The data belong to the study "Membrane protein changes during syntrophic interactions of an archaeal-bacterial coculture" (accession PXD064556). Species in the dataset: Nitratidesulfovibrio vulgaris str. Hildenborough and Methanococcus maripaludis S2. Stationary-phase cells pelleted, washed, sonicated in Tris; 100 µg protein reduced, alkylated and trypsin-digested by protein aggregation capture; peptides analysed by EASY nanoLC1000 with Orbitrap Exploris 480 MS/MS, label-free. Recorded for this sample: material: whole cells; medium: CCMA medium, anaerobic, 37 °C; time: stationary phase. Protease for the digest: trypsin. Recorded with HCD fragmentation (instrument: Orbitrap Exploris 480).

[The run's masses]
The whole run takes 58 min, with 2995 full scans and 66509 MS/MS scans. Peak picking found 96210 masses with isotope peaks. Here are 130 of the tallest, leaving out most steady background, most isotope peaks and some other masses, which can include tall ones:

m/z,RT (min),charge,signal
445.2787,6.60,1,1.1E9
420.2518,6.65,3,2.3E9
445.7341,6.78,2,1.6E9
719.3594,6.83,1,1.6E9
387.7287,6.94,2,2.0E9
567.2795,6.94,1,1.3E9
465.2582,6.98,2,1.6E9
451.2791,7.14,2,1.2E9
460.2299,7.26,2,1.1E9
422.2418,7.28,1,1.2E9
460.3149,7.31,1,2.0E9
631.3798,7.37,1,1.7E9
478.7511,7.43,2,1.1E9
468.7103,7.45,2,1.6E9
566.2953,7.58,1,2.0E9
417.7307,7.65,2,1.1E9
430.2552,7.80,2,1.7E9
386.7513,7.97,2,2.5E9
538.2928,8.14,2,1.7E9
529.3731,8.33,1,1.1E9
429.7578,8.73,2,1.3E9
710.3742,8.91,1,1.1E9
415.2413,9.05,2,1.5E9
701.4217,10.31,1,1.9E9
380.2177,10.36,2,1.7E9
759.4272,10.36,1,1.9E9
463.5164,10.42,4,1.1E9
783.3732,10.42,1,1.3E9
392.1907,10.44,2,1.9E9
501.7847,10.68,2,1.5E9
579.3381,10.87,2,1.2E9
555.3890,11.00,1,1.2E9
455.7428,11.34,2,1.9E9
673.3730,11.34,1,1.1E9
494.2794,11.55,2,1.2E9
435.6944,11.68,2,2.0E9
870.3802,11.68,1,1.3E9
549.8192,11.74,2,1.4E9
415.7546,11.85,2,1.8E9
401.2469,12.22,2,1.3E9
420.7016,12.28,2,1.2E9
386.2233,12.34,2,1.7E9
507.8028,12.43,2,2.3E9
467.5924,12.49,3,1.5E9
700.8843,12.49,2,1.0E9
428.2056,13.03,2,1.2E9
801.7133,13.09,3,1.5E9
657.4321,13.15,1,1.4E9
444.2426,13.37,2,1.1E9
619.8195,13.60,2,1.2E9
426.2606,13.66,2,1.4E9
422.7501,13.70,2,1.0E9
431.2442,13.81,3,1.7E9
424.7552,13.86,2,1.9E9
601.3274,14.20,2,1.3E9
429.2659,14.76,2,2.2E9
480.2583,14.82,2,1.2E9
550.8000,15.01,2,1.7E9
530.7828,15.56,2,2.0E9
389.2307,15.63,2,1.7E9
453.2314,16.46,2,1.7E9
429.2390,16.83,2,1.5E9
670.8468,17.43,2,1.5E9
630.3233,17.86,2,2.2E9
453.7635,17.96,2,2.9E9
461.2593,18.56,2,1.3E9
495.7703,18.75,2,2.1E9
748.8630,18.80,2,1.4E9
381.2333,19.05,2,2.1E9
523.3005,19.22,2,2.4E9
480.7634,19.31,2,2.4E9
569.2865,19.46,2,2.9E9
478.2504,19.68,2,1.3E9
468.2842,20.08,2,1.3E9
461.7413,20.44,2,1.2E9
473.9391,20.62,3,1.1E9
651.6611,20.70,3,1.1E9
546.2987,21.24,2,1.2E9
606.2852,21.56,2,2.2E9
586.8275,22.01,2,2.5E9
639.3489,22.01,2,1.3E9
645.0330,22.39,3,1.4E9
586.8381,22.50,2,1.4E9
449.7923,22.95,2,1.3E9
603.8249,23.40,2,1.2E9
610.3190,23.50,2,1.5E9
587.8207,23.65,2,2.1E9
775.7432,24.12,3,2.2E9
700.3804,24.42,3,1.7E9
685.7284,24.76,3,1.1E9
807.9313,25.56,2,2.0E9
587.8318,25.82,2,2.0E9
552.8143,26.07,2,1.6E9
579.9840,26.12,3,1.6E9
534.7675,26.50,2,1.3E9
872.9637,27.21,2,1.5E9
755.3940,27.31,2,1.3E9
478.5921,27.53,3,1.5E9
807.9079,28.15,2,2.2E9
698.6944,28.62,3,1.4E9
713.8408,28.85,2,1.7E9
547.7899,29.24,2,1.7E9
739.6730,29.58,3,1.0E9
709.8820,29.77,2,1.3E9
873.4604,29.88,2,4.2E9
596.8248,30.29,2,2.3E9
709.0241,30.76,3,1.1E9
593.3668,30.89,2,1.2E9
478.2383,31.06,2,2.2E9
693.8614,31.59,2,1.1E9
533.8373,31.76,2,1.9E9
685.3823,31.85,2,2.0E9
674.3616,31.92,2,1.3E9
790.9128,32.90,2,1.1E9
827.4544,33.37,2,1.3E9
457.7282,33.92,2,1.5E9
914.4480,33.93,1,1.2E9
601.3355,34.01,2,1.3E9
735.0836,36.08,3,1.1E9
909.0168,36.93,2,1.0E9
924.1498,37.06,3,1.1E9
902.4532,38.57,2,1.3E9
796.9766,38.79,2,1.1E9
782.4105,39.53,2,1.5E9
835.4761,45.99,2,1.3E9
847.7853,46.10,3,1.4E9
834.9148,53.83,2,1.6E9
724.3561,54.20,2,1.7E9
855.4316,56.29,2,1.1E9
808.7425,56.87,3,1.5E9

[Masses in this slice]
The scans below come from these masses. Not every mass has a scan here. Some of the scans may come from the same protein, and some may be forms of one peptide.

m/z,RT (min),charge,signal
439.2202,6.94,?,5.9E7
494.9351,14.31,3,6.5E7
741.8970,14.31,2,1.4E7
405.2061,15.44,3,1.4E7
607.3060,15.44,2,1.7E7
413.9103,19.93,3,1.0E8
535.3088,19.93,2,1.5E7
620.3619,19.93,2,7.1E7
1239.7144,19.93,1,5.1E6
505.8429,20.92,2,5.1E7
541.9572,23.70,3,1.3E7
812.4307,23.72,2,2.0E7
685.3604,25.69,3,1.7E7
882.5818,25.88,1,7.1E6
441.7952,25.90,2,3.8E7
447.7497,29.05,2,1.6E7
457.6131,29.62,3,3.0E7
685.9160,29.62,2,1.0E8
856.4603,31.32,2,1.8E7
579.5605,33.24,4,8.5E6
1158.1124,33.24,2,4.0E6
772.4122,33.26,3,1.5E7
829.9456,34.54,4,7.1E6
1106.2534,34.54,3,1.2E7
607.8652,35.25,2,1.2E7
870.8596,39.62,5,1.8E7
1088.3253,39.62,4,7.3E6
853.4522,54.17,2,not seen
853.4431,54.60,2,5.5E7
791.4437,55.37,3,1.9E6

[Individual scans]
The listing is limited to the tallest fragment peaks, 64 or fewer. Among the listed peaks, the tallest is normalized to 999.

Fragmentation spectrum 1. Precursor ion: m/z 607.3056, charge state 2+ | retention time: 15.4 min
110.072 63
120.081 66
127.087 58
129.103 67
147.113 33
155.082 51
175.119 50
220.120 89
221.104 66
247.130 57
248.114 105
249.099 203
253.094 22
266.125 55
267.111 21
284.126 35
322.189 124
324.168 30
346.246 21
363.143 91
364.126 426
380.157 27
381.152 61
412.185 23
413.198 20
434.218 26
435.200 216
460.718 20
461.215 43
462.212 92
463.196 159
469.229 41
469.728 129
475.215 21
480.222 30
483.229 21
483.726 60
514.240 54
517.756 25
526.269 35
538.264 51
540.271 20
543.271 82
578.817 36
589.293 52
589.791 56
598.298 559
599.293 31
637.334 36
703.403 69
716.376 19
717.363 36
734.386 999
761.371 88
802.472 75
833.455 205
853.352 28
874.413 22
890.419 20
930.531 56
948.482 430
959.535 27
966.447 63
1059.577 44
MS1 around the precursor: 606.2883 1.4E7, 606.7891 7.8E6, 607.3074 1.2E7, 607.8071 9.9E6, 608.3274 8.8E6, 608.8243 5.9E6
Best hit: QHDVPVSEFR, almost certain
Protein: Uracil phosphoribosyltransferase (upp, Q72DA4, Nitratidesulfovibrio vulgaris)
Labelled peaks:
- imm. H, 110.072
- imm. F, 120.081
- y1, 175.119
- b2-H2O, 248.114
- b2-NH3, 249.099
- int HD, 253.094
- b2, 266.125
- y2, 322.189
- b3-H2O, 363.143
- b3-NH3, 364.126
- b3, 381.152
- b4-H2O, 462.212
- b4-NH3, 463.196
- b4, 480.222
- y4, 538.264
- y9(2+), 543.271
- precursor-H2O(2+), 598.298
- y5, 637.334
- y6-H2O, 716.376
- y6-NH3, 717.363
- y6, 734.386
- y7, 833.455
- b8-H2O, 874.413
- y8, 948.482

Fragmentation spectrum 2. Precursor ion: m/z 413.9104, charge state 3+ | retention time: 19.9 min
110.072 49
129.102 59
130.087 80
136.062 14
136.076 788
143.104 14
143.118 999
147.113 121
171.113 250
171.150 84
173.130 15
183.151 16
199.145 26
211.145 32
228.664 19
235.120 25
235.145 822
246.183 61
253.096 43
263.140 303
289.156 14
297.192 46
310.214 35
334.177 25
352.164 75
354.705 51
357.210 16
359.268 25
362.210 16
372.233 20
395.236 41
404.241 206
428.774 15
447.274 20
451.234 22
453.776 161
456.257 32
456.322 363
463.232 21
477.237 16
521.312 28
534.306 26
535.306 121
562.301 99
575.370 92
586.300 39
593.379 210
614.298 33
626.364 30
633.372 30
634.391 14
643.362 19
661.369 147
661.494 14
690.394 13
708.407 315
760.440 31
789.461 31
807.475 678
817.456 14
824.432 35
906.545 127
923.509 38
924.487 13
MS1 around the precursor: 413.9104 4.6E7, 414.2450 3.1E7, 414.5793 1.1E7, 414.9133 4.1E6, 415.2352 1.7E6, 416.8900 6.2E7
Best hit: AVYVVDHPLVK, almost certain
Protein: Uracil phosphoribosyltransferase (upp, Q72DA4, Nitratidesulfovibrio vulgaris)
Labelled peaks:
- imm. H, 110.072
- y1-H2O, 129.102
- y1-NH3, 130.087
- imm. Y, 136.076
- a2, 143.118
- y1, 147.113
- b2, 171.113
- int VV-CO, 171.150
- int PL-CO, 183.151
- int VV, 199.145
- int PL, 211.145
- y4(2+), 228.664
- int HP, 235.120
- int VY-CO, 235.145
- y2, 246.183
- int DH, 253.096
- int VY, 263.140
- y5(2+), 297.192
- int PLV, 310.214
- b3, 334.177
- int VDH, 352.164
- y6(2+), 354.705
- y9(3+), 357.210
- y3, 359.268
- int VYV, 362.210
- y7-H2O(2+), 395.236
- y7(2+), 404.241
- int HPLV, 447.274
- int VVDH, 451.234
- y8(2+), 453.776
- y4, 456.322
- int DHPL, 463.232
- int YVVD, 477.237
- y9(2+), 535.306
- y5, 593.379
- y6-H2O, 690.394
- y6, 708.407
- y7-H2O, 789.461
- y7, 807.475
- y8, 906.545

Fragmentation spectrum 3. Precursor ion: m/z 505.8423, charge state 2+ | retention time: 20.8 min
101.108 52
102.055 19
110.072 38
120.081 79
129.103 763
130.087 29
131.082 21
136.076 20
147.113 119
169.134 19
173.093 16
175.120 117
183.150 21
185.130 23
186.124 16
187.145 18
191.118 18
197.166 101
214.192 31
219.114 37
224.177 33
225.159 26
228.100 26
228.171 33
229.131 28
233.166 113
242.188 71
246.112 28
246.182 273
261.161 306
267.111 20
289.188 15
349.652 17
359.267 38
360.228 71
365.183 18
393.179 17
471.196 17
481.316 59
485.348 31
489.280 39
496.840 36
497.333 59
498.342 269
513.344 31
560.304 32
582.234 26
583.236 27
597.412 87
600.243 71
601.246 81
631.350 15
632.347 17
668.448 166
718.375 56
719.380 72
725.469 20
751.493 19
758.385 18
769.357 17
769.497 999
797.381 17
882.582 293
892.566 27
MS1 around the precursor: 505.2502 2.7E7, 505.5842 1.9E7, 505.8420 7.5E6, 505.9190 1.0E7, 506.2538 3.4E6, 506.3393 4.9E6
Best hit: KITAVPILR, almost certain
Protein: Uracil phosphoribosyltransferase (upp, Q72DA4, Nitratidesulfovibrio vulgaris)
Labelled peaks:
- a1, 101.108
- int TA, 173.093
- y1, 175.120
- a2, 214.192
- b2-H2O, 224.177
- b2-NH3, 225.159
- b2, 242.188
- y4-NH3, 481.316
- a5, 485.348
- precursor-H2O(2+), 496.840
- precursor-NH3(2+), 497.333
- y4, 498.342
- b5, 513.344
- y5, 597.412
- y6, 668.448
- y7-H2O, 751.493
- y7, 769.497
- y8, 882.582
Probably mixed in: EHGFEPVSAAEAAAK [z=3] - y1 147.113, b2 267.111, y3 289.188, y4 360.228, y6 560.304, b5 600.243, y8 718.375

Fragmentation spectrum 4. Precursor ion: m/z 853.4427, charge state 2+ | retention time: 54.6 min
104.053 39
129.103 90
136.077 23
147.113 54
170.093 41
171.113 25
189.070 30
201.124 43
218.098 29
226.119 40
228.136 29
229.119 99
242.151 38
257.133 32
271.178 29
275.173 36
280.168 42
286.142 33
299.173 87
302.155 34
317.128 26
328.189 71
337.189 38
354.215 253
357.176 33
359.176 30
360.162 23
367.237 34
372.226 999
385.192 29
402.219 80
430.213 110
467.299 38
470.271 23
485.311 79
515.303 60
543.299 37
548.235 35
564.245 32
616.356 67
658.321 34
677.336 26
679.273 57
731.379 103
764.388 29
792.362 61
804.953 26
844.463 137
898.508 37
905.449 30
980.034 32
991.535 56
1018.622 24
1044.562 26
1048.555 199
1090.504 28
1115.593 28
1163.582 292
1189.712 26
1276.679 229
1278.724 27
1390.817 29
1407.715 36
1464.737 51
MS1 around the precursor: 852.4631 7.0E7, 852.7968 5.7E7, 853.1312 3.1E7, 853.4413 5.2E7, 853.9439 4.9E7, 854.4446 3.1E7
Best hit: AGLGMLDGFLDMIPGAK, almost certain
Protein: Uracil phosphoribosyltransferase (upp, Q72DA4, Nitratidesulfovibrio vulgaris)
Labelled peaks:
- imm. M, 104.053
- y1-H2O, 129.103
- y1, 147.113
- int GL, 171.113
- int GM, 189.070
- y2-NH3, 201.124
- int PGA, 226.119
- int GLG, 228.136
- int LD, 229.119
- b3, 242.151
- a4, 271.178
- y3, 275.173
- int LDG, 286.142
- b4, 299.173
- int LGM, 302.155
- y4-H2O, 354.215
- int GLGM, 359.176
- int MLD, 360.162
- y4, 372.226
- a5, 402.219
- b5, 430.213
- y5, 485.311
- a6, 515.303
- b6, 543.299
- y6, 616.356
- b7, 658.321
- y7, 731.379
- y8, 844.463
- y9, 991.535
- y10, 1048.555
- y11, 1163.582
- y12, 1276.679
- y13, 1407.715
- y14, 1464.737

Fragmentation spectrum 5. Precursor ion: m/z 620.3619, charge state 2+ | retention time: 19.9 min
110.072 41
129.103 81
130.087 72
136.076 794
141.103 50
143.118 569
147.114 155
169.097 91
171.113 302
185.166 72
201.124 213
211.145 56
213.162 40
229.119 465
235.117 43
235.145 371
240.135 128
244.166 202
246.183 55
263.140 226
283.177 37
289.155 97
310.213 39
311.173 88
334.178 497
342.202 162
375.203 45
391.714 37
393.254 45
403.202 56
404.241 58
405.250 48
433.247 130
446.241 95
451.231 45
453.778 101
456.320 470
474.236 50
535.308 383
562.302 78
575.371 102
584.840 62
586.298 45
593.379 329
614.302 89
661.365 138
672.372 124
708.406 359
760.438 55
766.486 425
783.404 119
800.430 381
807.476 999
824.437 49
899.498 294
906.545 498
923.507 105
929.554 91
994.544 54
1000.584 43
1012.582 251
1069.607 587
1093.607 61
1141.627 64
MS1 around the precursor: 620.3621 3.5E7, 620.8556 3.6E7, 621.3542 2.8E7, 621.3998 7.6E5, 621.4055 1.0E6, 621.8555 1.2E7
Same neutral mass as scan 2, at another charge and at about the same time. Recurring here: that scan's y4, y5, y6, y7, y7(2+), y8, y8(2+) and y9(2+).
Best hit: AVYVVDHPLVK, almost certain
Protein: Uracil phosphoribosyltransferase (upp, Q72DA4, Nitratidesulfovibrio vulgaris)
Labelled peaks:
- imm. H, 110.072
- y1-H2O, 129.103
- y1-NH3, 130.087
- imm. Y, 136.076
- a2, 143.118
- y1, 147.114
- b2, 171.113
- int LV-CO, 185.166
- int PL, 211.145
- int LV, 213.162
- int VY-CO, 235.145
- y2, 246.183
- int VY, 263.140
- int PLV, 310.213
- b3, 334.178
- y7(2+), 404.241
- a4, 405.250
- b4, 433.247
- int VVDH, 451.231
- y8(2+), 453.778
- y4, 456.320
- y9(2+), 535.308
- y10(2+), 584.840
- y5, 593.379
- y6, 708.406
- y7, 807.476
- y8, 906.545
- b9, 994.544
- y9, 1069.607
- b10, 1093.607
Probably mixed in: APAAYPPVVVQK [z=2] - b2 169.097, b3 240.135, b4 311.173, b5 474.236, y7 766.486, y8 929.554, y9 1000.584

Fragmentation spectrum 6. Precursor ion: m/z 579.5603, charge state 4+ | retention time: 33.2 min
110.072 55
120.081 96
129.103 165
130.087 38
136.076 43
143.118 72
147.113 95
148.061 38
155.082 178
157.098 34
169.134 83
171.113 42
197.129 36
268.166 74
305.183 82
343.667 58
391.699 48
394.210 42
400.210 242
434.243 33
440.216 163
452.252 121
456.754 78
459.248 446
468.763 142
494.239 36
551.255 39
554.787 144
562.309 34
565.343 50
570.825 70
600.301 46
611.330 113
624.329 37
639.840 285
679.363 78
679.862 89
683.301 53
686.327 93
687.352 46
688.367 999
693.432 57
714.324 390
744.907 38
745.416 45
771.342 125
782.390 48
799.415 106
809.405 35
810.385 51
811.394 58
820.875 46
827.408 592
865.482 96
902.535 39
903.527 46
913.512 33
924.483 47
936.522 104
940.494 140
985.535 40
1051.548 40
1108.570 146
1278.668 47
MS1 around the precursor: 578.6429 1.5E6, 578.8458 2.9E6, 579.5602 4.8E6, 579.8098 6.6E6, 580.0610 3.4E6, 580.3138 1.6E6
Best hit: LNEHGYILPGLGDAGDKIFGTK, almost certain
Protein: Uracil phosphoribosyltransferase (upp, Q72DA4, Nitratidesulfovibrio vulgaris)
Labelled peaks:
- imm. H, 110.072
- imm. F, 120.081
- y1-H2O, 129.103
- y1-NH3, 130.087
- imm. Y, 136.076
- int GL-CO, 143.118
- y1, 147.113
- int PG, 155.082
- int GL, 171.113
- int LPG, 268.166
- y3, 305.183
- y4-H2O, 434.243
- int PGLGD, 440.216
- y4, 452.252
- y14(3+), 459.248
- y9(2+), 468.763
- b4, 494.239
- b5, 551.255
- y11(2+), 554.787
- y12(2+), 611.330
- b12-NH3(2+), 624.329
- y13(2+), 639.840
- y14-H2O(2+), 679.363
- y14-H2O(2+) isotope, 679.862
- a6, 686.327
- y14(2+), 688.367
- y6, 693.432
- b6, 714.324
- y15(2+), 744.907
- a7, 799.415
- b7-H2O, 809.405
- b7-NH3, 810.385
- b7, 827.408
- y8, 865.482
- y9, 936.522
- b8, 940.494
- y10, 1051.548
- y11, 1108.570
- y13, 1278.668

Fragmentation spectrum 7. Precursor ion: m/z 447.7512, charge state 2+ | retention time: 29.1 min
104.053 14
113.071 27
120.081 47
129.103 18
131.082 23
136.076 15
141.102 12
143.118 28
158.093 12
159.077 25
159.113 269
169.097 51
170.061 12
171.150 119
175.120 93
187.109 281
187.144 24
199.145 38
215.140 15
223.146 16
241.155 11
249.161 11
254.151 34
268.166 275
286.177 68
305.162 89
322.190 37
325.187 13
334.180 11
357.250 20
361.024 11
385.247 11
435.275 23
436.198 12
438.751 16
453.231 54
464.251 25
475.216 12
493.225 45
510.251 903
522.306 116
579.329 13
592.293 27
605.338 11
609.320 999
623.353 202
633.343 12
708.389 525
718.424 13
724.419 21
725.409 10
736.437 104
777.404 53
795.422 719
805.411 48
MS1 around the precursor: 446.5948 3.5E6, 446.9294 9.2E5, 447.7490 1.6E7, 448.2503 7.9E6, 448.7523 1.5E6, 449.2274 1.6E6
Best hit: VSVVGMFR, almost certain
Protein: Uracil phosphoribosyltransferase (upp, Q72DA4, Nitratidesulfovibrio vulgaris)
Labelled peaks:
- imm. M, 104.053
- imm. F, 120.081
- y1-NH3, 158.093
- a2, 159.113
- b2-H2O, 169.097
- int VV-CO, 171.150
- y1, 175.120
- b2, 187.109
- int VV, 199.145
- b3-H2O, 268.166
- b3, 286.177
- y5(2+), 305.162
- y2, 322.190
- a4, 357.250
- b4, 385.247
- y3, 453.231
- y4-NH3, 493.225
- y4, 510.251
- y5-NH3, 592.293
- y5, 609.320
- y6, 708.389
- y7-H2O, 777.404
- y7, 795.422
Probably mixed in: GTLTSFLR [z=2] - b2 159.077, y3 435.275, y4 522.306, y5 623.353, y6 736.437

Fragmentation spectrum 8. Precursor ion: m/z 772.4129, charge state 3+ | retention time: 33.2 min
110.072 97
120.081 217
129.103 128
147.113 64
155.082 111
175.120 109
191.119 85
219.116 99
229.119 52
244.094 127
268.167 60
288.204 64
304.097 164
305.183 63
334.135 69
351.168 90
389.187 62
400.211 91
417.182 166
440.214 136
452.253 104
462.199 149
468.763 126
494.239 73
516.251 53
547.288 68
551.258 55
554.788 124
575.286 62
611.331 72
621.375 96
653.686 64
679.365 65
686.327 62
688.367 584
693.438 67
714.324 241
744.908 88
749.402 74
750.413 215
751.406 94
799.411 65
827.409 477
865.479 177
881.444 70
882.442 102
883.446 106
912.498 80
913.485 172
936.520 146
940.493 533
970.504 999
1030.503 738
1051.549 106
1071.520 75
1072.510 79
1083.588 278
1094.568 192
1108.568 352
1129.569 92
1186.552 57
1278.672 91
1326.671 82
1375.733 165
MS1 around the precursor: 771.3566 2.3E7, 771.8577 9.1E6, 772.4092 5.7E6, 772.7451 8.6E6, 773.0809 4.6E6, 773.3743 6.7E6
Same neutral mass as scan 6, in a different charge state and at about the same time. Recurring here: scan 6's y9(2+), y10, y11, y11(2+), y12(2+), y13, y14(2+) and y15(2+).
Best hit: LNEHGYILPGLGDAGDKIFGTK, almost certain
Protein: Uracil phosphoribosyltransferase (upp, Q72DA4, Nitratidesulfovibrio vulgaris)
Labelled peaks:
- imm. H, 110.072
- imm. F, 120.081
- y1-H2O, 129.103
- y1, 147.113
- int PG, 155.082
- int NE, 244.094
- int LPG, 268.167
- y3, 305.183
- int PGLGD, 440.214
- y4, 452.253
- y9(2+), 468.763
- b4, 494.239
- b5, 551.258
- y11(2+), 554.788
- y12(2+), 611.331
- y19(3+), 653.686
- y14-H2O(2+), 679.365
- a6, 686.327
- y14(2+), 688.367
- y6, 693.438
- b6, 714.324
- y15(2+), 744.908
- a7, 799.411
- b7, 827.409
- y8, 865.479
- a8, 912.498
- y9, 936.520
- b8, 940.493
- y10, 1051.549
- b10, 1094.568
- y11, 1108.568
- y13, 1278.672
- y14, 1375.733

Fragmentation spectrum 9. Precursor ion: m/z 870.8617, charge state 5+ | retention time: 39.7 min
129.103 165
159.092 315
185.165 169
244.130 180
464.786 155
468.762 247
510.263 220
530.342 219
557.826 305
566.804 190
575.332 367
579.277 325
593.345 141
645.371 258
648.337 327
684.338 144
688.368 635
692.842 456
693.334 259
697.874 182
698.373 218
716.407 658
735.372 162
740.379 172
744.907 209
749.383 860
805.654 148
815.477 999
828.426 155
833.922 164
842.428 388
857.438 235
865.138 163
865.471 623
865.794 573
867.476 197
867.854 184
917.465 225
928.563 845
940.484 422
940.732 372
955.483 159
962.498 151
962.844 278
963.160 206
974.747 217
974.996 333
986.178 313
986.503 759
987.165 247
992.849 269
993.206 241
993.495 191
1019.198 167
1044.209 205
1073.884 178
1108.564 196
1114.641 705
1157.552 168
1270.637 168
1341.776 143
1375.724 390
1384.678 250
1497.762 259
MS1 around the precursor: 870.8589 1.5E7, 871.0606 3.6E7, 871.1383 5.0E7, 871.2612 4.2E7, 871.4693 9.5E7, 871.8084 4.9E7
Relative to scan 8, this peptide measures about 2035.06 Da heavier. Recurring here: scan 8's y8, y9(2+), y11, y14, y14(2+) and y15(2+).
Best hit: IVDKHPDVDIYVAAVDERLNEHGYILPGLGDAGDKIFGTK, highly likely
Protein: Uracil phosphoribosyltransferase (upp, Q72DA4, Nitratidesulfovibrio vulgaris)
Labelled peaks:
- y1-H2O, 129.103
- a2, 185.165
- y9(2+), 468.762
- b9(2+), 510.263
- b10(2+), 566.804
- b5-H2O, 575.332
- b5, 593.345
- b11(2+), 648.337
- y14(2+), 688.368
- b12(2+), 697.874
- b12(2+) isotope, 698.373
- y15(2+), 744.907
- y38(5+), 828.426
- y8, 865.471
- b17(2+), 940.484
- y27(3+), 962.498
- y28(3+), 986.178
- y29(3+), 1019.198
- y11, 1108.564
- y14, 1375.724

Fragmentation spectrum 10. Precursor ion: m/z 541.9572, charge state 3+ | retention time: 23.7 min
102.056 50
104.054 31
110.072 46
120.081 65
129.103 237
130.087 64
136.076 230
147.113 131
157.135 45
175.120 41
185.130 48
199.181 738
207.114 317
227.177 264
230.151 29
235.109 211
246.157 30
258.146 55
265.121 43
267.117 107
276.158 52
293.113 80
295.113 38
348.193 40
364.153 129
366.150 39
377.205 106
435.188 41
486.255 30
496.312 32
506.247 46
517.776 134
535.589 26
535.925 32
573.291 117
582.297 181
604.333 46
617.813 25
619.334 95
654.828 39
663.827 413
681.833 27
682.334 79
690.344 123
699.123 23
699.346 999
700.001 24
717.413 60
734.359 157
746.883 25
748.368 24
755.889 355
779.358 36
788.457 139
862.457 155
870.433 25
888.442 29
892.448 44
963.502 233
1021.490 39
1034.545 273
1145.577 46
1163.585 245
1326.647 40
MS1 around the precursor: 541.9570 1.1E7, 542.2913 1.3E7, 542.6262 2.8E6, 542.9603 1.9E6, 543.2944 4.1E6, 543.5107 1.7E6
Best hit: LLAYEATKDLETEK, almost certain
Protein: Uracil phosphoribosyltransferase (upp, Q72DA4, Nitratidesulfovibrio vulgaris)
Labelled peaks:
- imm. E, 102.056
- y1-H2O, 129.103
- y1-NH3, 130.087
- imm. Y, 136.076
- y1, 147.113
- int LA-CO, 157.135
- int LA, 185.130
- a2, 199.181
- int AY-CO, 207.114
- b2, 227.177
- int TK, 230.151
- int AY, 235.109
- y2-H2O, 258.146
- int YE-CO, 265.121
- y2, 276.158
- int YE, 293.113
- int LAY, 348.193
- int AYE, 364.153
- y3, 377.205
- int AYEA, 435.188
- int KDLE, 486.255
- y4, 506.247
- y9(2+), 517.776
- y10-H2O(2+), 573.291
- y10(2+), 582.297
- y5, 619.334
- y11-H2O(2+), 654.828
- y11(2+), 663.827
- y12-H2O(2+), 690.344
- y12(2+), 699.346
- y6, 734.359
- y13-H2O(2+), 746.883
- y13(2+), 755.889
- y7, 862.457
- y8, 963.502
- y9, 1034.545
- y10-H2O, 1145.577
- y10, 1163.585
- y11, 1326.647
Probably mixed in: MYAIIETGGK [z=2] - b2 295.113, b3 366.150, y6 604.333, y7 717.413, y8 788.457

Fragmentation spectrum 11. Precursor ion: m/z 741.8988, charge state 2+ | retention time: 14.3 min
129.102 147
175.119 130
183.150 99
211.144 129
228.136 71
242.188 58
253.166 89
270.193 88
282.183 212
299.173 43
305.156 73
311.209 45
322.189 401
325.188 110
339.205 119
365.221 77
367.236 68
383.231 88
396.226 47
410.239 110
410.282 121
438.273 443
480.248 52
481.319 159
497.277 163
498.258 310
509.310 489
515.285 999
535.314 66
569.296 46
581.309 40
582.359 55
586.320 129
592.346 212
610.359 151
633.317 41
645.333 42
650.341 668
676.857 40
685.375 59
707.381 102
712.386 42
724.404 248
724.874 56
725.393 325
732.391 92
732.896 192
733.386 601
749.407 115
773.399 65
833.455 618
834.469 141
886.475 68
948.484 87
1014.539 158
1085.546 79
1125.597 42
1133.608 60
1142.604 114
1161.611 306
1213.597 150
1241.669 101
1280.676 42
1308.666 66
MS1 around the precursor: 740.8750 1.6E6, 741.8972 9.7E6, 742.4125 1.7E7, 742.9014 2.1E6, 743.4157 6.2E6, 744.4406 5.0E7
Relative to scan 1, this peptide measures about 269.19 Da heavier. Recurring here: scan 1's y1, y2, y7 and y8. Shifted by that mass: that scan's b2 to 535.314 (b4 here), b3 to 650.341 (b5 here), b4 to 749.407 (b6 here).
Best hit: LRQHDVPVSEFR, almost certain
Protein: Uracil phosphoribosyltransferase (upp, Q72DA4, Nitratidesulfovibrio vulgaris)
Labelled peaks:
- y1, 175.119
- b2-NH3, 253.166
- b2, 270.193
- y2, 322.189
- int VPVS, 383.231
- b4, 535.314
- b10(2+), 581.309
- b5-NH3, 633.317
- b5, 650.341
- b6-NH3, 732.391
- precursor-H2O(2+), 732.896
- precursor-NH3(2+), 733.386
- b6, 749.407
- y7, 833.455
- y8, 948.484
- b9-H2O, 1014.539
- y9, 1085.546
- a10, 1133.608
- b10, 1161.611
- y10, 1213.597
- a11, 1280.676
- b11, 1308.666
Probably mixed in: LKVQGAIQDQQVR [z=2] - b2 242.188, y5 645.333, y6 773.399, y7 886.475, y10 1142.604, y11 1241.669

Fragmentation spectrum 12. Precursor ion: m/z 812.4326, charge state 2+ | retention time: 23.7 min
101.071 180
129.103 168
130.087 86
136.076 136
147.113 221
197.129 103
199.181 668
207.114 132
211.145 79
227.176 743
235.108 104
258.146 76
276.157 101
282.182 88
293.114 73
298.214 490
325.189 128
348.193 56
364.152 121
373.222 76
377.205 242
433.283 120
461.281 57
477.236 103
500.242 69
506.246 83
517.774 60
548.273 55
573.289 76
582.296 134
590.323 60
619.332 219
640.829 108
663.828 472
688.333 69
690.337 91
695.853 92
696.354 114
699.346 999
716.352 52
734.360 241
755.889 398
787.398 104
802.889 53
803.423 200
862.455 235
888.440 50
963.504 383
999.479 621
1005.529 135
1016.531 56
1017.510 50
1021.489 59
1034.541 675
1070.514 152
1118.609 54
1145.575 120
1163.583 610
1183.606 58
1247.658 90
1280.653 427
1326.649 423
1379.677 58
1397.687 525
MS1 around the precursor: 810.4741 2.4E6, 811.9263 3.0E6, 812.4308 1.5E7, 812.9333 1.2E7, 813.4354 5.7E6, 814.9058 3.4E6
Same neutral mass as scan 10, at another charge and at about the same time. Shared peaks include that scan's y9, y9(2+), y10, y10(2+), y11, y11(2+), y12(2+) and y13(2+).
Best hit: LLAYEATKDLETEK, almost certain
Protein: Uracil phosphoribosyltransferase (upp, Q72DA4, Nitratidesulfovibrio vulgaris)
Labelled peaks:
- y1-H2O, 129.103
- y1-NH3, 130.087
- imm. Y, 136.076
- y1, 147.113
- a2, 199.181
- int AY-CO, 207.114
- b2, 227.176
- int AY, 235.108
- y2-H2O, 258.146
- y2, 276.157
- int YE, 293.114
- b3, 298.214
- int LAY, 348.193
- int AYE, 364.152
- y3, 377.205
- a4, 433.283
- b4, 461.281
- int LAYE, 477.236
- y4, 506.246
- y9(2+), 517.774
- y10-H2O(2+), 573.289
- y10(2+), 582.296
- b5, 590.323
- y5, 619.332
- y11(2+), 663.828
- y12-H2O(2+), 690.337
- y12(2+), 699.346
- y6-H2O, 716.352
- y6, 734.360
- y13(2+), 755.889
- precursor-H2O(2+), 803.423
- y7, 862.455
- y8, 963.504
- b9, 1005.529
- y9-H2O, 1016.531
- y9-NH3, 1017.510
- y9, 1034.541
- b10, 1118.609
- y10-H2O, 1145.575
- y10, 1163.583
- b11, 1247.658
- y11, 1326.649
- y12-H2O, 1379.677
- y12, 1397.687
Probably mixed in: LTQPLAPDVAEDTPR [z=2] - y3 373.222, y6 688.333, y7 787.398, y9 999.479, y10 1070.514, y11 1183.606, y12 1280.653

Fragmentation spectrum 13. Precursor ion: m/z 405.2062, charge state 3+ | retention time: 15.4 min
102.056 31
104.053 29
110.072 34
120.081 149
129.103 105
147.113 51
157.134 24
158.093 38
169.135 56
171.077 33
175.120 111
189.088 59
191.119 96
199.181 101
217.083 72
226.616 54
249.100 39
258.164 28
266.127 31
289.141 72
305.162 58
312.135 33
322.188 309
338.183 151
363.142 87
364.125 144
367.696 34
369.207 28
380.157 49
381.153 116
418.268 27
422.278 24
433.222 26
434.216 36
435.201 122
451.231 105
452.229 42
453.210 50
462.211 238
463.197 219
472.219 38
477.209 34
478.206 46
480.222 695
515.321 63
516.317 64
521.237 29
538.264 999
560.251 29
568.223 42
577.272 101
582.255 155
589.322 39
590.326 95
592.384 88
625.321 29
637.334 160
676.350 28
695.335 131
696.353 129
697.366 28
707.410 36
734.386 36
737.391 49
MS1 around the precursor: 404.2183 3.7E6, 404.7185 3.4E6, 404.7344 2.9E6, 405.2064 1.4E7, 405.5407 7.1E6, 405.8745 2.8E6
The same neutral mass as scan 1, at another charge and at about the same time. The peaks in common include scan 1's b2, b3, b4, y1, y2, y4, y5 and y6.
Best hit: QHDVPVSEFR, almost certain
Protein: Uracil phosphoribosyltransferase (upp, Q72DA4, Nitratidesulfovibrio vulgaris)
Labelled peaks:
- imm. E, 102.056
- imm. H, 110.072
- imm. F, 120.081
- y1-NH3, 158.093
- y1, 175.120
- int SE-CO, 189.088
- int SE, 217.083
- b2-NH3, 249.100
- b2, 266.127
- b5(2+), 289.141
- y2-NH3, 305.162
- y2, 322.188
- b3-H2O, 363.142
- b3-NH3, 364.125
- y6(2+), 367.696
- b3, 381.153
- y3-H2O, 433.222
- y3, 451.231
- a4, 452.229
- b4-H2O, 462.211
- b4-NH3, 463.197
- b4, 480.222
- y4-NH3, 521.237
- y4, 538.264
- b5-NH3, 560.251
- b5, 577.272
- y5, 637.334
- b6, 676.350
- y6, 734.386

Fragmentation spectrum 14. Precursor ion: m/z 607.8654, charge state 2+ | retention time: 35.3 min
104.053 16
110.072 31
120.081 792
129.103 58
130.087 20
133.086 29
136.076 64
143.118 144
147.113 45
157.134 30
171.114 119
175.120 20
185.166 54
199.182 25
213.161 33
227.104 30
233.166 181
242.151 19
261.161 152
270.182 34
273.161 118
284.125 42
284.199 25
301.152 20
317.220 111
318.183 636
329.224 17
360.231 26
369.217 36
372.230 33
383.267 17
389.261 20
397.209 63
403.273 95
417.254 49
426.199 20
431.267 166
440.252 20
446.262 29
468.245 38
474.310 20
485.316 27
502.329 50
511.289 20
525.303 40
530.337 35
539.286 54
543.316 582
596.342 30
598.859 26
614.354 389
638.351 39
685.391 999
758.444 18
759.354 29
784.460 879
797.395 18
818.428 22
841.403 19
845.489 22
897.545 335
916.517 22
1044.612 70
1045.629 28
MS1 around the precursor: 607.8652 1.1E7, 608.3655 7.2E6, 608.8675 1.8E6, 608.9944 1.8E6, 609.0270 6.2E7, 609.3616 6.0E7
Best hit: GLFLVAAPEGLK, almost certain
Protein: Uracil phosphoribosyltransferase (upp, Q72DA4, Nitratidesulfovibrio vulgaris)
Labelled peaks:
- imm. F, 120.081
- y1-H2O, 129.103
- y1-NH3, 130.087
- a2, 143.118
- y1, 147.113
- b2, 171.114
- int LV-CO, 185.166
- int LV, 213.161
- int PE, 227.104
- int LF-CO, 233.166
- int VAA, 242.151
- int LF, 261.161
- int PEG, 284.125
- int LVA, 284.199
- y3, 317.220
- b3, 318.183
- int FLV, 360.231
- int PEGL, 397.209
- a4, 403.273
- b4, 431.267
- y4, 446.262
- y5-H2O, 525.303
- b5, 530.337
- y5, 543.316
- y6-H2O, 596.342
- precursor-H2O(2+), 598.859
- y6, 614.354
- y7, 685.391
- y8, 784.460
- y9, 897.545
- y10, 1044.612

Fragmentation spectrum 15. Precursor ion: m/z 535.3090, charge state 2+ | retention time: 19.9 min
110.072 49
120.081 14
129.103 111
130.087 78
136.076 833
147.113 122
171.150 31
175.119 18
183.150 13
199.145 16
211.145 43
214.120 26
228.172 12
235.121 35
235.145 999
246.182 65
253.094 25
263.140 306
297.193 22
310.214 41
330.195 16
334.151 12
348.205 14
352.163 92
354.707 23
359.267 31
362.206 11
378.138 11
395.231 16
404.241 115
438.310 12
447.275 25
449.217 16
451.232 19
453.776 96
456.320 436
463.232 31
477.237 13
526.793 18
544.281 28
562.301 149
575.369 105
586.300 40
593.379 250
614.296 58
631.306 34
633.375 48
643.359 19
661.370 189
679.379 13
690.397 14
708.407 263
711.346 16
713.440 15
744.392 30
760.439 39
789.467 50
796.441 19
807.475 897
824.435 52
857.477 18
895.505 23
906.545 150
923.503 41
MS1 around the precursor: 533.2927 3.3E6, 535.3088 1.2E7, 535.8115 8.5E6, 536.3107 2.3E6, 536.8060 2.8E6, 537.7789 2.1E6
Against scan 5, the neutral mass is about 170.11 Da lighter. The two peak together, so the shorter may have broken off the longer in the ion source. The peaks in common include that scan's y2, y4, y5, y6, y7, y7(2+), y8 and y8(2+). Moved by the same mass: that scan's b4 to 263.140 (b2 here), b9 to 824.435 (b7 here), b10 to 923.503 (b8 here).
Best hit: YVVDHPLVK, almost certain
Protein: Uracil phosphoribosyltransferase (upp, Q72DA4, Nitratidesulfovibrio vulgaris)
Labelled peaks:
- imm. H, 110.072
- y1-H2O, 129.103
- y1-NH3, 130.087
- imm. Y, 136.076
- y1, 147.113
- int VV-CO, 171.150
- int PL-CO, 183.150
- int VV, 199.145
- int PL, 211.145
- y2-H2O, 228.172
- int HP, 235.121
- a2, 235.145
- y2, 246.182
- int DH, 253.094
- b2, 263.140
- y5(2+), 297.193
- int PLV, 310.214
- int HPL, 348.205
- int VDH, 352.163
- y6(2+), 354.707
- y3, 359.267
- b3, 362.206
- y7(2+), 404.241
- y4-H2O, 438.310
- int HPLV, 447.275
- int VDHP, 449.217
- int VVDH, 451.232
- y8(2+), 453.776
- y4, 456.320
- int DHPL, 463.232
- b4, 477.237
- precursor-NH3(2+), 526.793
- a5, 586.300
- y5, 593.379
- b5, 614.296
- y6-H2O, 690.397
- y6, 708.407
- b6, 711.346
- y7-H2O, 789.467
- a7, 796.441
- y7, 807.475
- b7, 824.435
- a8, 895.505
- y8, 906.545
- b8, 923.503

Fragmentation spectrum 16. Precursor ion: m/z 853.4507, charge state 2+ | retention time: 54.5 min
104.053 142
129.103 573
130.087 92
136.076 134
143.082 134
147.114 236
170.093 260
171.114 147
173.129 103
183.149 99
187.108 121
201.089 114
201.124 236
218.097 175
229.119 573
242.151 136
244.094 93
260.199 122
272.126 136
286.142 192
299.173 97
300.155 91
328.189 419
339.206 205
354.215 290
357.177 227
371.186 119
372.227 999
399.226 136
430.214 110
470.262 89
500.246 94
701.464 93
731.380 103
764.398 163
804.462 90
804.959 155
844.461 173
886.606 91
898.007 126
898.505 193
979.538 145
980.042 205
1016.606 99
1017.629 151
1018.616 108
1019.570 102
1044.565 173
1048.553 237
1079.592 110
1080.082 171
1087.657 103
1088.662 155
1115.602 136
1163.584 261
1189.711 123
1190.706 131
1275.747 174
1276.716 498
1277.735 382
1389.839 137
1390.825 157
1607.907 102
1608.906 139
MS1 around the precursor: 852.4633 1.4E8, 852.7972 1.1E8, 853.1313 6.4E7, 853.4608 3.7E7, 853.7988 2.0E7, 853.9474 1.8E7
The same precursor as scan 4 and at about the same time. Recurring here: that scan's b4, b5, y1, y4, y7, y8, y10 and y11.
Best hit: AGLGMLDGFLDMIPGAK, highly likely
Protein: Uracil phosphoribosyltransferase (upp, Q72DA4, Nitratidesulfovibrio vulgaris)
Labelled peaks:
- imm. M, 104.053
- y1-H2O, 129.103
- y1-NH3, 130.087
- y1, 147.114
- y2-NH3, 201.124
- b3, 242.151
- int LDG, 286.142
- b4, 299.173
- int IPGA, 339.206
- y4-H2O, 354.215
- y4, 372.227
- b5, 430.214
- y7, 731.380
- y8, 844.461
- y10, 1048.553
- y11, 1163.584
Probably mixed in: LDVAAEYSVSMLSTAMALKEALIK [z=3] - b2 229.119, y2 260.199, b3 328.189, b4 399.226, b5 470.262, y6 701.464, y10 1087.657, y12 1275.747

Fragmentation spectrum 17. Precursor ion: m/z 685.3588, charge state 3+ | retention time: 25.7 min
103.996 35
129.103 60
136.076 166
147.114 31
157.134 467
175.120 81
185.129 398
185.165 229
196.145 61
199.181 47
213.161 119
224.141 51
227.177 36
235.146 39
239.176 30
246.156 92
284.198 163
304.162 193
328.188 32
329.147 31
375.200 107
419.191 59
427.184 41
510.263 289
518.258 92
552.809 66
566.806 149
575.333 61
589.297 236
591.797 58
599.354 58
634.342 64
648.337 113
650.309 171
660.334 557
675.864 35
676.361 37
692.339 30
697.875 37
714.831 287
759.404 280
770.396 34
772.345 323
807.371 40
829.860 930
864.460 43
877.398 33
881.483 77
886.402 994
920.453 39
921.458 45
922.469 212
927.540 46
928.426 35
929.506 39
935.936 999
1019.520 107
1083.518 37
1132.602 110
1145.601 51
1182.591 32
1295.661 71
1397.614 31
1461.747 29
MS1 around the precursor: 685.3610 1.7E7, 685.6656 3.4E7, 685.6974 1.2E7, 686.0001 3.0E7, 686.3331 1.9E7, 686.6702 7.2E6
Relative to scan 9, this peptide measures about 2296.22 Da lighter. Shared peaks include scan 9's b9(2+), b10(2+), b11(2+) and b12(2+).
Best hit: IVDKHPDVDIYVAAVDER, almost certain
Protein: Uracil phosphoribosyltransferase (upp, Q72DA4, Nitratidesulfovibrio vulgaris)
Labelled peaks:
- imm. Y, 136.076
- y1, 175.120
- a2, 185.165
- b2, 213.161
- y2, 304.162
- b3, 328.188
- y3, 419.191
- int PDVD, 427.184
- b9(2+), 510.263
- y4, 518.258
- b10(2+), 566.806
- b5-H2O, 575.333
- y5, 589.297
- b11(2+), 648.337
- y6, 660.334
- b12(2+), 697.875
- y7, 759.404
- y16(2+), 921.458
- y8, 922.469
- b9, 1019.520
- b10, 1132.602
- b11, 1295.661

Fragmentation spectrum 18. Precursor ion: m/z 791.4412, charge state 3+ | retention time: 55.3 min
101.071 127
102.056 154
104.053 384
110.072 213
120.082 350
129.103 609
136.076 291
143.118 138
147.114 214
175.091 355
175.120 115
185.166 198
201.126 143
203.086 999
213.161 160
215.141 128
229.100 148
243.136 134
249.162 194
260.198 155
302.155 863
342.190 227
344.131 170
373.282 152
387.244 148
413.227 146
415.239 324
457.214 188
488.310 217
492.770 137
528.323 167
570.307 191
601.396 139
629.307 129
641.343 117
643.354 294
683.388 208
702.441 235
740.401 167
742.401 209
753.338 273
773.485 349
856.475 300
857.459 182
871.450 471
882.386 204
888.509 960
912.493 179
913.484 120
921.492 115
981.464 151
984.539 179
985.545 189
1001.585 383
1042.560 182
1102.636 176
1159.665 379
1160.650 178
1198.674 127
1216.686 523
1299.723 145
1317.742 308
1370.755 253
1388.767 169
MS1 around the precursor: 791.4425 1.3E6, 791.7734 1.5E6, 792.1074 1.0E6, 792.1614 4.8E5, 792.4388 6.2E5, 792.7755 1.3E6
Best hit: MAVILDPMLATGGTLDATIDLLK, almost certain
Protein: Uracil phosphoribosyltransferase (upp, Q72DA4, Nitratidesulfovibrio vulgaris)
Labelled peaks:
- imm. M, 104.053
- y1-H2O, 129.103
- y1, 147.114
- a2, 175.091
- int VI-CO, 185.166
- b2, 203.086
- int VI, 213.161
- int TL, 215.141
- int PM, 229.100
- y2, 260.198
- b3, 302.155
- int DPM, 344.131
- y3, 373.282
- y7(2+), 387.244
- int PMLA, 413.227
- b4, 415.239
- int LDPM, 457.214
- y4, 488.310
- b5, 528.323
- y5, 601.396
- b6, 643.354
- y6, 702.441
- b7, 740.401
- y7, 773.485
- y17-H2O(2+), 856.475
- b8, 871.450
- y8, 888.509
- b9, 984.539
- b9 isotope, 985.545
- y9, 1001.585
- y10, 1102.636
- y11, 1159.665
- y12-H2O, 1198.674
- y12, 1216.686
- y13-H2O, 1299.723
- y13, 1317.742
- y14-H2O, 1370.755
- y14, 1388.767

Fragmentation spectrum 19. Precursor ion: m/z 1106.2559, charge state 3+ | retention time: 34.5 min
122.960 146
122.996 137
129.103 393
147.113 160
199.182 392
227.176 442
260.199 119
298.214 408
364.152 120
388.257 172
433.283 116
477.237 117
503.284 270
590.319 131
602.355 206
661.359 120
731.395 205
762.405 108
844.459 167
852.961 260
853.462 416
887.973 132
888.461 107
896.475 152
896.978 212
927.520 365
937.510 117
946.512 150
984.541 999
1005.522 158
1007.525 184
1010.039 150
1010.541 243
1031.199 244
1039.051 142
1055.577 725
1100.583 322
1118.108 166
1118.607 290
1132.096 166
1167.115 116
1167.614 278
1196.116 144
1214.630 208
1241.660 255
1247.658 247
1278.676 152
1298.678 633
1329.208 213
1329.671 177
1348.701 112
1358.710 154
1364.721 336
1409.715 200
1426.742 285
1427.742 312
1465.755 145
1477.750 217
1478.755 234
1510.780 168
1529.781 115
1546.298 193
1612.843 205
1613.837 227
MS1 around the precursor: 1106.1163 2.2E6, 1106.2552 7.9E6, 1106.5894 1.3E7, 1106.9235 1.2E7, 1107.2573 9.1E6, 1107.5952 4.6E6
Relative to scan 12, this peptide measures about 1692.90 Da heavier. Shared peaks include scan 12's b2, b3, b5, b9, b10, b11 and y1.
Best hit: LLAYEATKDLETEKVSVQGWAGPVEVDQIK, almost certain
Protein: Uracil phosphoribosyltransferase (upp, Q72DA4, Nitratidesulfovibrio vulgaris)
Labelled peaks:
- y1-H2O, 129.103
- y1, 147.113
- a2, 199.182
- b2, 227.176
- y2, 260.199
- b3, 298.214
- int AYE, 364.152
- y3, 388.257
- int LAYE, 477.237
- y4, 503.284
- b5, 590.319
- y5, 602.355
- b6, 661.359
- y6, 731.395
- b7, 762.405
- b15(2+), 852.961
- b15(2+) isotope, 853.462
- b16(2+), 896.475
- b16(2+) isotope, 896.978
- y8, 927.520
- y9, 984.541
- b9, 1005.522
- b18(2+), 1010.039
- b18(2+) isotope, 1010.541
- y10, 1055.577
- precursor-NH3(3+), 1100.583
- b10, 1118.607
- b21(2+), 1167.115
- b21(2+) isotope, 1167.614
- y11, 1241.660
- b11, 1247.658
- y12, 1298.678
- b12, 1348.701
- y13-NH3, 1409.715
- y13, 1426.742
- y13 isotope, 1427.742
- b13, 1477.750
- b13 isotope, 1478.755
- y15, 1612.843
- y15 isotope, 1613.837

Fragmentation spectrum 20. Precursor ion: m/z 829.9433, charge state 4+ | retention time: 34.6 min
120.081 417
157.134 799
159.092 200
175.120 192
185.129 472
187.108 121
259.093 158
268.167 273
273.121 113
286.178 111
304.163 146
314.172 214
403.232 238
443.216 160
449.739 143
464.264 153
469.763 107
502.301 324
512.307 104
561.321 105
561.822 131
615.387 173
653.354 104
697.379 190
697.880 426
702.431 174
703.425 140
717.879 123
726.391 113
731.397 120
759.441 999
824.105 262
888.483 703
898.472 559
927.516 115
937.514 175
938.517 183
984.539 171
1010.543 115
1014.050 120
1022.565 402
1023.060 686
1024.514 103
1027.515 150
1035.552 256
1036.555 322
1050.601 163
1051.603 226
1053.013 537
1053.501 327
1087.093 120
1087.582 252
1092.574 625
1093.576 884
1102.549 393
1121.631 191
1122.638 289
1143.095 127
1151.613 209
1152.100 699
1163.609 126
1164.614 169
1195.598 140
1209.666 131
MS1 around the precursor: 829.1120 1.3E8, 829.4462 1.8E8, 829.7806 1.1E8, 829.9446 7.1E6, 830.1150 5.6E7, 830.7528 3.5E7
Same neutral mass as scan 19, in a different charge state and at about the same time. The peaks in common include scan 19's y6, y8 and y9.
Best hit: LLAYEATKDLETEKVSVQGWAGPVEVDQIK, about even
Protein: Uracil phosphoribosyltransferase (upp, Q72DA4, Nitratidesulfovibrio vulgaris), if the peptide is right
Labelled peaks:
- imm. W, 159.092
- y8(2+), 464.264
- y6, 731.397
- y8, 927.516
- y9, 984.539
- y19(2+), 1035.552
Probably mixed in: AIEEPLRQIASNAGFEGSIVVER [z=3] - y1 175.120, b2 185.129, y2 304.163, b3 314.172, y3 403.232, b4 443.216, y4 502.301, y5 615.387, b6 653.354, y7 759.441, y8 888.483, b8 937.514, b9 1050.601, y10 1092.574, b10 1121.631, y11 1163.609

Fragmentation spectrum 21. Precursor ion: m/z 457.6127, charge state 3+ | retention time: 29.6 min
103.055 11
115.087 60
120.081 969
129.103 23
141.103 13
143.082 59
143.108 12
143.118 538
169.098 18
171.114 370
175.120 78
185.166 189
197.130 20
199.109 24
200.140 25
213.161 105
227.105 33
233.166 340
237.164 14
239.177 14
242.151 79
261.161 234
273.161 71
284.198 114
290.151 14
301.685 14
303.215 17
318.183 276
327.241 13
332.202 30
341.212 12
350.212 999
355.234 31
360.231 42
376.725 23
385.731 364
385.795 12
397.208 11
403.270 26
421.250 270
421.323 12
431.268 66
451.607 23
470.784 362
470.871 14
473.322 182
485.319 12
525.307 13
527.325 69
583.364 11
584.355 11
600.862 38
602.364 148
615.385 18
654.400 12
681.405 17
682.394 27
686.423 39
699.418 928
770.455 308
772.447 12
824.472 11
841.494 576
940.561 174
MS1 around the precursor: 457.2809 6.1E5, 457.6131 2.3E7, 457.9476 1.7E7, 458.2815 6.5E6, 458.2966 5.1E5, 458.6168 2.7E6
Against scan 14, the neutral mass is about 156.10 Da heavier. Recurring here: that scan's b2, b3 and b4. Moved by the same mass: scan 14's y1 to 303.215 (y2 here), y3 to 473.322 (y4 here), y4 to 602.364 (y5 here), y5 to 699.418 (y6 here), y6 to 770.455 (y7 here).
Best hit: GLFLVAAPEGLKR, almost certain
Protein: Uracil phosphoribosyltransferase (upp, Q72DA4, Nitratidesulfovibrio vulgaris)
Labelled peaks:
- int AA-CO, 115.087
- imm. F, 120.081
- int AP-CO, 141.103
- int AA, 143.082
- a2, 143.118
- int AP, 169.098
- b2, 171.114
- y1, 175.120
- int LV-CO, 185.166
- int PE-CO, 199.109
- y3-NH3(2+), 200.140
- int LV, 213.161
- int PE, 227.105
- int LF-CO, 233.166
- y4(2+), 237.164
- int VAA, 242.151
- int LF, 261.161
- int LVA, 284.198
- y5(2+), 301.685
- y2, 303.215
- b3, 318.183
- y6(2+), 350.212
- int LVAA, 355.234
- int FLV, 360.231
- y7-H2O(2+), 376.725
- y7(2+), 385.731
- int PEGL, 397.208
- a4, 403.270
- y8(2+), 421.250
- b4, 431.268
- precursor-H2O(3+), 451.607
- y9(2+), 470.784
- y4, 473.322
- int PEGLK, 525.307
- y10(2+), 527.325
- b6-H2O, 583.364
- y5-H2O, 584.355
- y11(2+), 600.862
- y5, 602.364
- b7-H2O, 654.400
- y6-H2O, 681.405
- y6-NH3, 682.394
- y6, 699.418
- y7, 770.455
- y8-NH3, 824.472
- y8, 841.494
- y9, 940.561

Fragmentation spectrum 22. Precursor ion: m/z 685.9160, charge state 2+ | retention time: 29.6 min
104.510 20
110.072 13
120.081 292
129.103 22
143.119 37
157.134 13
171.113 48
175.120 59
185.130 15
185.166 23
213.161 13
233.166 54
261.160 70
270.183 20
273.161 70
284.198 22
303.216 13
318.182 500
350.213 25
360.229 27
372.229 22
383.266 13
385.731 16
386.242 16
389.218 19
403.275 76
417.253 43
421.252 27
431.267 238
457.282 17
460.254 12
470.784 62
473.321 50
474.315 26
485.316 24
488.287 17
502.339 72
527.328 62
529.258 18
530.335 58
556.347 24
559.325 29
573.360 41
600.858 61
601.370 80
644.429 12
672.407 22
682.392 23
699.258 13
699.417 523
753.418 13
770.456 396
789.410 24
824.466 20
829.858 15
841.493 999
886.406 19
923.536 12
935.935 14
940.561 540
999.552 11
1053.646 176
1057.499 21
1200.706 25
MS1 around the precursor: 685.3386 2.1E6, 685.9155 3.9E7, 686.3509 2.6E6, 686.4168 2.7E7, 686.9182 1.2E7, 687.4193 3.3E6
Same neutral mass as scan 21, in a different charge state and at about the same time. Shared peaks include scan 21's y7, y7(2+), y8, y8(2+), y9, y9(2+), y10(2+) and y11(2+).
Best hit: GLFLVAAPEGLKR, almost certain
Protein: Uracil phosphoribosyltransferase (upp, Q72DA4, Nitratidesulfovibrio vulgaris)
Labelled peaks:
- imm. F, 120.081
- a2, 143.119
- b2, 171.113
- y1, 175.120
- int LV-CO, 185.166
- int LV, 213.161
- int LF-CO, 233.166
- int LF, 261.160
- int LVA, 284.198
- y2, 303.216
- b3, 318.182
- y6(2+), 350.213
- int FLV, 360.229
- y7(2+), 385.731
- a4, 403.275
- y8(2+), 421.252
- b4, 431.267
- y9(2+), 470.784
- y4, 473.321
- a5, 502.339
- y10(2+), 527.328
- b5, 530.335
- y11(2+), 600.858
- b6, 601.370
- b7, 672.407
- y6-NH3, 682.392
- y6, 699.417
- y7, 770.456
- y8-NH3, 824.466
- y8, 841.493
- y9-NH3, 923.536
- y9, 940.561
- y10, 1053.646
- y11, 1200.706

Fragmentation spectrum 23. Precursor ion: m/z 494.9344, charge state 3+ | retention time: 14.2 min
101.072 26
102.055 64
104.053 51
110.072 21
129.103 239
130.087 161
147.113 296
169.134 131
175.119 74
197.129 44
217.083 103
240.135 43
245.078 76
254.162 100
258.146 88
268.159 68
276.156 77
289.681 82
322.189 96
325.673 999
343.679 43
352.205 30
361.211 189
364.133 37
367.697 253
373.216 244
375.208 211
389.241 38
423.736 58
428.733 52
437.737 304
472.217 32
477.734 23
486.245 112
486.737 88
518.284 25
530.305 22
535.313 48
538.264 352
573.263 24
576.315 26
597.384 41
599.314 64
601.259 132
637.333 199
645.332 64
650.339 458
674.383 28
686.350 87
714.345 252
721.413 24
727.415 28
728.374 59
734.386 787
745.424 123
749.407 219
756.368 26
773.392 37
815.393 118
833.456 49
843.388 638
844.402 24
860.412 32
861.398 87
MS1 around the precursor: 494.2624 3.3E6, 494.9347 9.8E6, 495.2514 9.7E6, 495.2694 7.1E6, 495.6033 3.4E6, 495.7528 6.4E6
The same neutral mass as scan 11, at another charge and at about the same time. The peaks in common include that scan's b4, b5, b6, y1, y2 and y7.
Best hit: LRQHDVPVSEFR, almost certain
Protein: Uracil phosphoribosyltransferase (upp, Q72DA4, Nitratidesulfovibrio vulgaris)
Labelled peaks:
- imm. Q, 101.072
- imm. E, 102.055
- imm. H, 110.072
- int VP-CO, 169.134
- y1, 175.119
- int VP, 197.129
- int SE, 217.083
- b4(2+), 268.159
- y2, 322.189
- b5(2+), 325.673
- y6(2+), 367.697
- b6(2+), 375.208
- b7(2+), 423.736
- b4-NH3, 518.284
- b4, 535.313
- y4, 538.264
- y5, 637.333
- b5, 650.339
- a6, 721.413
- y6, 734.386
- b6, 749.407
- y7, 833.456

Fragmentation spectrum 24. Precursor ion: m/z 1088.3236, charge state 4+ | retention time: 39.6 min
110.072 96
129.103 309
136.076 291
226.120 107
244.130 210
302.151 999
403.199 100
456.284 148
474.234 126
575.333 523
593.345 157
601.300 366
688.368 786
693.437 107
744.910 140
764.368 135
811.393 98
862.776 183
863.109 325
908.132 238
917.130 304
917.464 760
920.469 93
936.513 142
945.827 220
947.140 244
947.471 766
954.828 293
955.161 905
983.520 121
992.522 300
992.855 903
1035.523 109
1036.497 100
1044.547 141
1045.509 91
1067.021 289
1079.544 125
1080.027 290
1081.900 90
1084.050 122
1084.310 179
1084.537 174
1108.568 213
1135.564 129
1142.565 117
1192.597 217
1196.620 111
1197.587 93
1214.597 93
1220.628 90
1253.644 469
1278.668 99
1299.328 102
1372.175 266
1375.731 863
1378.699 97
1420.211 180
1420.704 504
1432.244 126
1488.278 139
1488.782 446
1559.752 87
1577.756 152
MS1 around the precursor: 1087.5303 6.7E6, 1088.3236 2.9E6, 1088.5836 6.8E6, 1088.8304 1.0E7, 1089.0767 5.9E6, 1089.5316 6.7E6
Same neutral mass as scan 9, in a different charge state and at about the same time. Recurring here: scan 9's b5, y11, y14, y14(2+) and y15(2+).
Best hit: IVDKHPDVDIYVAAVDERLNEHGYILPGLGDAGDKIFGTK, highly likely
Protein: Uracil phosphoribosyltransferase (upp, Q72DA4, Nitratidesulfovibrio vulgaris)
Labelled peaks:
- imm. H, 110.072
- y1-H2O, 129.103
- imm. Y, 136.076
- b4, 456.284
- b5-H2O, 575.333
- b5, 593.345
- y14(2+), 688.368
- y6, 693.437
- y15(2+), 744.910
- b23(3+), 862.776
- b23(3+) isotope, 863.109
- b24(3+), 917.130
- b24(3+) isotope, 917.464
- y9, 936.513
- b25(3+), 954.828
- b25(3+) isotope, 955.161
- b26(3+), 992.522
- b26(3+) isotope, 992.855
- y20(2+), 1044.547
- y11, 1108.568
- b21(2+), 1196.620
- y13, 1278.668
- y14, 1375.731
- b26(2+), 1488.278
- b26(2+) isotope, 1488.782

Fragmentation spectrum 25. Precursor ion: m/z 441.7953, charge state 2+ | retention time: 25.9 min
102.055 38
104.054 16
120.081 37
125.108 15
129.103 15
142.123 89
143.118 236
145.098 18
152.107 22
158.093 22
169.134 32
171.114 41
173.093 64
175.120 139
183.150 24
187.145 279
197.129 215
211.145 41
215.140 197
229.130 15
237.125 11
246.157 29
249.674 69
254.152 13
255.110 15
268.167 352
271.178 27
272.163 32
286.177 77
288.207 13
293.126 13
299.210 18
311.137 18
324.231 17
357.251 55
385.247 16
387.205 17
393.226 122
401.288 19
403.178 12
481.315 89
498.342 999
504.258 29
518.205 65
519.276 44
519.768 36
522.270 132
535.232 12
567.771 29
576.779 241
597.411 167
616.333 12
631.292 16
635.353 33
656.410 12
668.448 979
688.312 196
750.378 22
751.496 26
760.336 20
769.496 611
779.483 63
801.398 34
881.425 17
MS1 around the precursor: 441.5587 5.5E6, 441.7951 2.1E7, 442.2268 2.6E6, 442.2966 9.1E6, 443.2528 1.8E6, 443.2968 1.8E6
Against scan 3, the neutral mass is about 128.09 Da lighter. Recurring here: scan 3's y1, y4, y5, y6 and y7. Shifted by that mass: that scan's b5 to 385.247 (b4 here).
Best hit: ITAVPILR, almost certain
Protein: Uracil phosphoribosyltransferase (upp, Q72DA4, Nitratidesulfovibrio vulgaris)
Labelled peaks:
- int TA-CO, 145.098
- y1-NH3, 158.093
- int TA, 173.093
- y1, 175.120
- int PI-CO, 183.150
- a2, 187.145
- b2-H2O, 197.129
- int PI, 211.145
- b2, 215.140
- y4(2+), 249.674
- int TAV-H2O, 254.152
- b3-H2O, 268.167
- y2-NH3, 271.178
- int TAV, 272.163
- b3, 286.177
- y2, 288.207
- y5(2+), 299.210
- int PIL, 324.231
- a4, 357.251
- b4, 385.247
- y3, 401.288
- y4-NH3, 481.315
- y4, 498.342
- y5, 597.411
- y6, 668.448
- y7, 769.496
Probably mixed in: GIDRMDIEFAR [z=3] - b2 171.114, y2 246.157, y3 393.226, y4 522.270, y5 635.353, b6 688.312, y6 750.378, b7 801.398, y7 881.425

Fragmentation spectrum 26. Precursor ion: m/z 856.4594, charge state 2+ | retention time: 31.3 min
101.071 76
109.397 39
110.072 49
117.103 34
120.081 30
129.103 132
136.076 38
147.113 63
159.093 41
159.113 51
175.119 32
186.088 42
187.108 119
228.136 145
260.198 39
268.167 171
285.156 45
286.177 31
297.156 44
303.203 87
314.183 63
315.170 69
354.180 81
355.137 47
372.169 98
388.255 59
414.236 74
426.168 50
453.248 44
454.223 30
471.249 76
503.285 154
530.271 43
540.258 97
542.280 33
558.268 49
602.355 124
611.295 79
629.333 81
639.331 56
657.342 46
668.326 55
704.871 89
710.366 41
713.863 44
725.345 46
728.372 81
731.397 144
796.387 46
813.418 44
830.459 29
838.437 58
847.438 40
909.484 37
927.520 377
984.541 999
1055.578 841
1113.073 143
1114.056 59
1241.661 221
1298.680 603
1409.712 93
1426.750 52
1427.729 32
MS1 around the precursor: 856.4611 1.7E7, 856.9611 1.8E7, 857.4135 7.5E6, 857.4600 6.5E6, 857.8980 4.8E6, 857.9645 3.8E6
Against scan 19, this peptide measures about 1604.84 Da lighter. Recurring here: scan 19's y5, y6, y8, y9, y10, y11, y12 and y13.
Best hit: VSVQGWAGPVEVDQIK, almost certain
Protein: Uracil phosphoribosyltransferase (upp, Q72DA4, Nitratidesulfovibrio vulgaris)
Labelled peaks:
- imm. Q, 101.071
- y1-H2O, 129.103
- y1, 147.113
- imm. W, 159.093
- a2, 159.113
- int QG, 186.088
- b2, 187.108
- int VQ, 228.136
- y2, 260.198
- b3-H2O, 268.167
- int VQG, 285.156
- b3, 286.177
- int SVQ-H2O, 297.156
- int SVQ, 315.170
- int QGW, 372.169
- y3, 388.255
- b4, 414.236
- b5-H2O, 453.248
- y4, 503.285
- y5, 602.355
- b6-H2O, 639.331
- b6, 657.342
- int PVEVDQ, 668.326
- y13-H2O(2+), 704.871
- b7-H2O, 710.366
- b7, 728.372
- y6, 731.397
- y7, 830.459
- y8, 927.520
- y9, 984.541
- y10, 1055.578
- y11, 1241.661
- y12, 1298.680
- y13-NH3, 1409.712
- y13, 1426.750

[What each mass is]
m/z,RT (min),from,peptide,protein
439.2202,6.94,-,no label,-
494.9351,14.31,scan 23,LRQHDVPVSEFR,upp
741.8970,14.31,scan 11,LRQHDVPVSEFR,upp
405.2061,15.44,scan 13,QHDVPVSEFR,upp
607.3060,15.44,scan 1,QHDVPVSEFR,upp
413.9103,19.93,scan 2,AVYVVDHPLVK,upp
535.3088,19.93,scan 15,YVVDHPLVK,upp
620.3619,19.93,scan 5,AVYVVDHPLVK,upp
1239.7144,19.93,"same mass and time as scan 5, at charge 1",AVYVVDHPLVK,upp
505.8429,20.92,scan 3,KITAVPILR,upp
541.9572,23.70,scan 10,LLAYEATKDLETEK,upp
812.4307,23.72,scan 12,LLAYEATKDLETEK,upp
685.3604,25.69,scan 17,IVDKHPDVDIYVAAVDER,upp
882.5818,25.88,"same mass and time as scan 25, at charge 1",ITAVPILR,upp
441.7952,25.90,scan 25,ITAVPILR,upp
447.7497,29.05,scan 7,VSVVGMFR,upp
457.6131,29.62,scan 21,GLFLVAAPEGLKR,upp
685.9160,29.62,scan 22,GLFLVAAPEGLKR,upp
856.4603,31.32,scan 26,VSVQGWAGPVEVDQIK,upp
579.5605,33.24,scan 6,LNEHGYILPGLGDAGDKIFGTK,upp
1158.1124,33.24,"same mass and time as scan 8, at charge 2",LNEHGYILPGLGDAGDKIFGTK,upp
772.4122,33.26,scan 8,LNEHGYILPGLGDAGDKIFGTK,upp
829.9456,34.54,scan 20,LLAYEATKDLETEKVSVQGWAGPVEVDQIK (uncertain),"upp, if the peptide is right"
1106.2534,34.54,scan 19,LLAYEATKDLETEKVSVQGWAGPVEVDQIK,upp
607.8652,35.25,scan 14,GLFLVAAPEGLK,upp
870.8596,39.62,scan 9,IVDKHPDVDIYVAAVDERLNEHGYILPGLGDAGDKIFGTK,upp
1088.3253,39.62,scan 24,IVDKHPDVDIYVAAVDERLNEHGYILPGLGDAGDKIFGTK,upp
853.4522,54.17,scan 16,AGLGMLDGFLDMIPGAK,upp
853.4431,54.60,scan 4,AGLGMLDGFLDMIPGAK,upp
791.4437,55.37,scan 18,MAVILDPMLATGGTLDATIDLLK,upp

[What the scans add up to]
- Scans 1, 2, 3, 4, 5, 6, 7, 8, 9, 10, 11, 12, 13, 14, 15, 16, 17, 18, 19, 21, 22, 23, 24, 25 and 26: 17 peptides of Uracil phosphoribosyltransferase (upp, Q72DA4, Nitratidesulfovibrio vulgaris). These scans cover residues 2-12, 18-29, 38-67, 70-103, 125-147 and 156-208 of its 208 residues. Scan 20 may belong here too.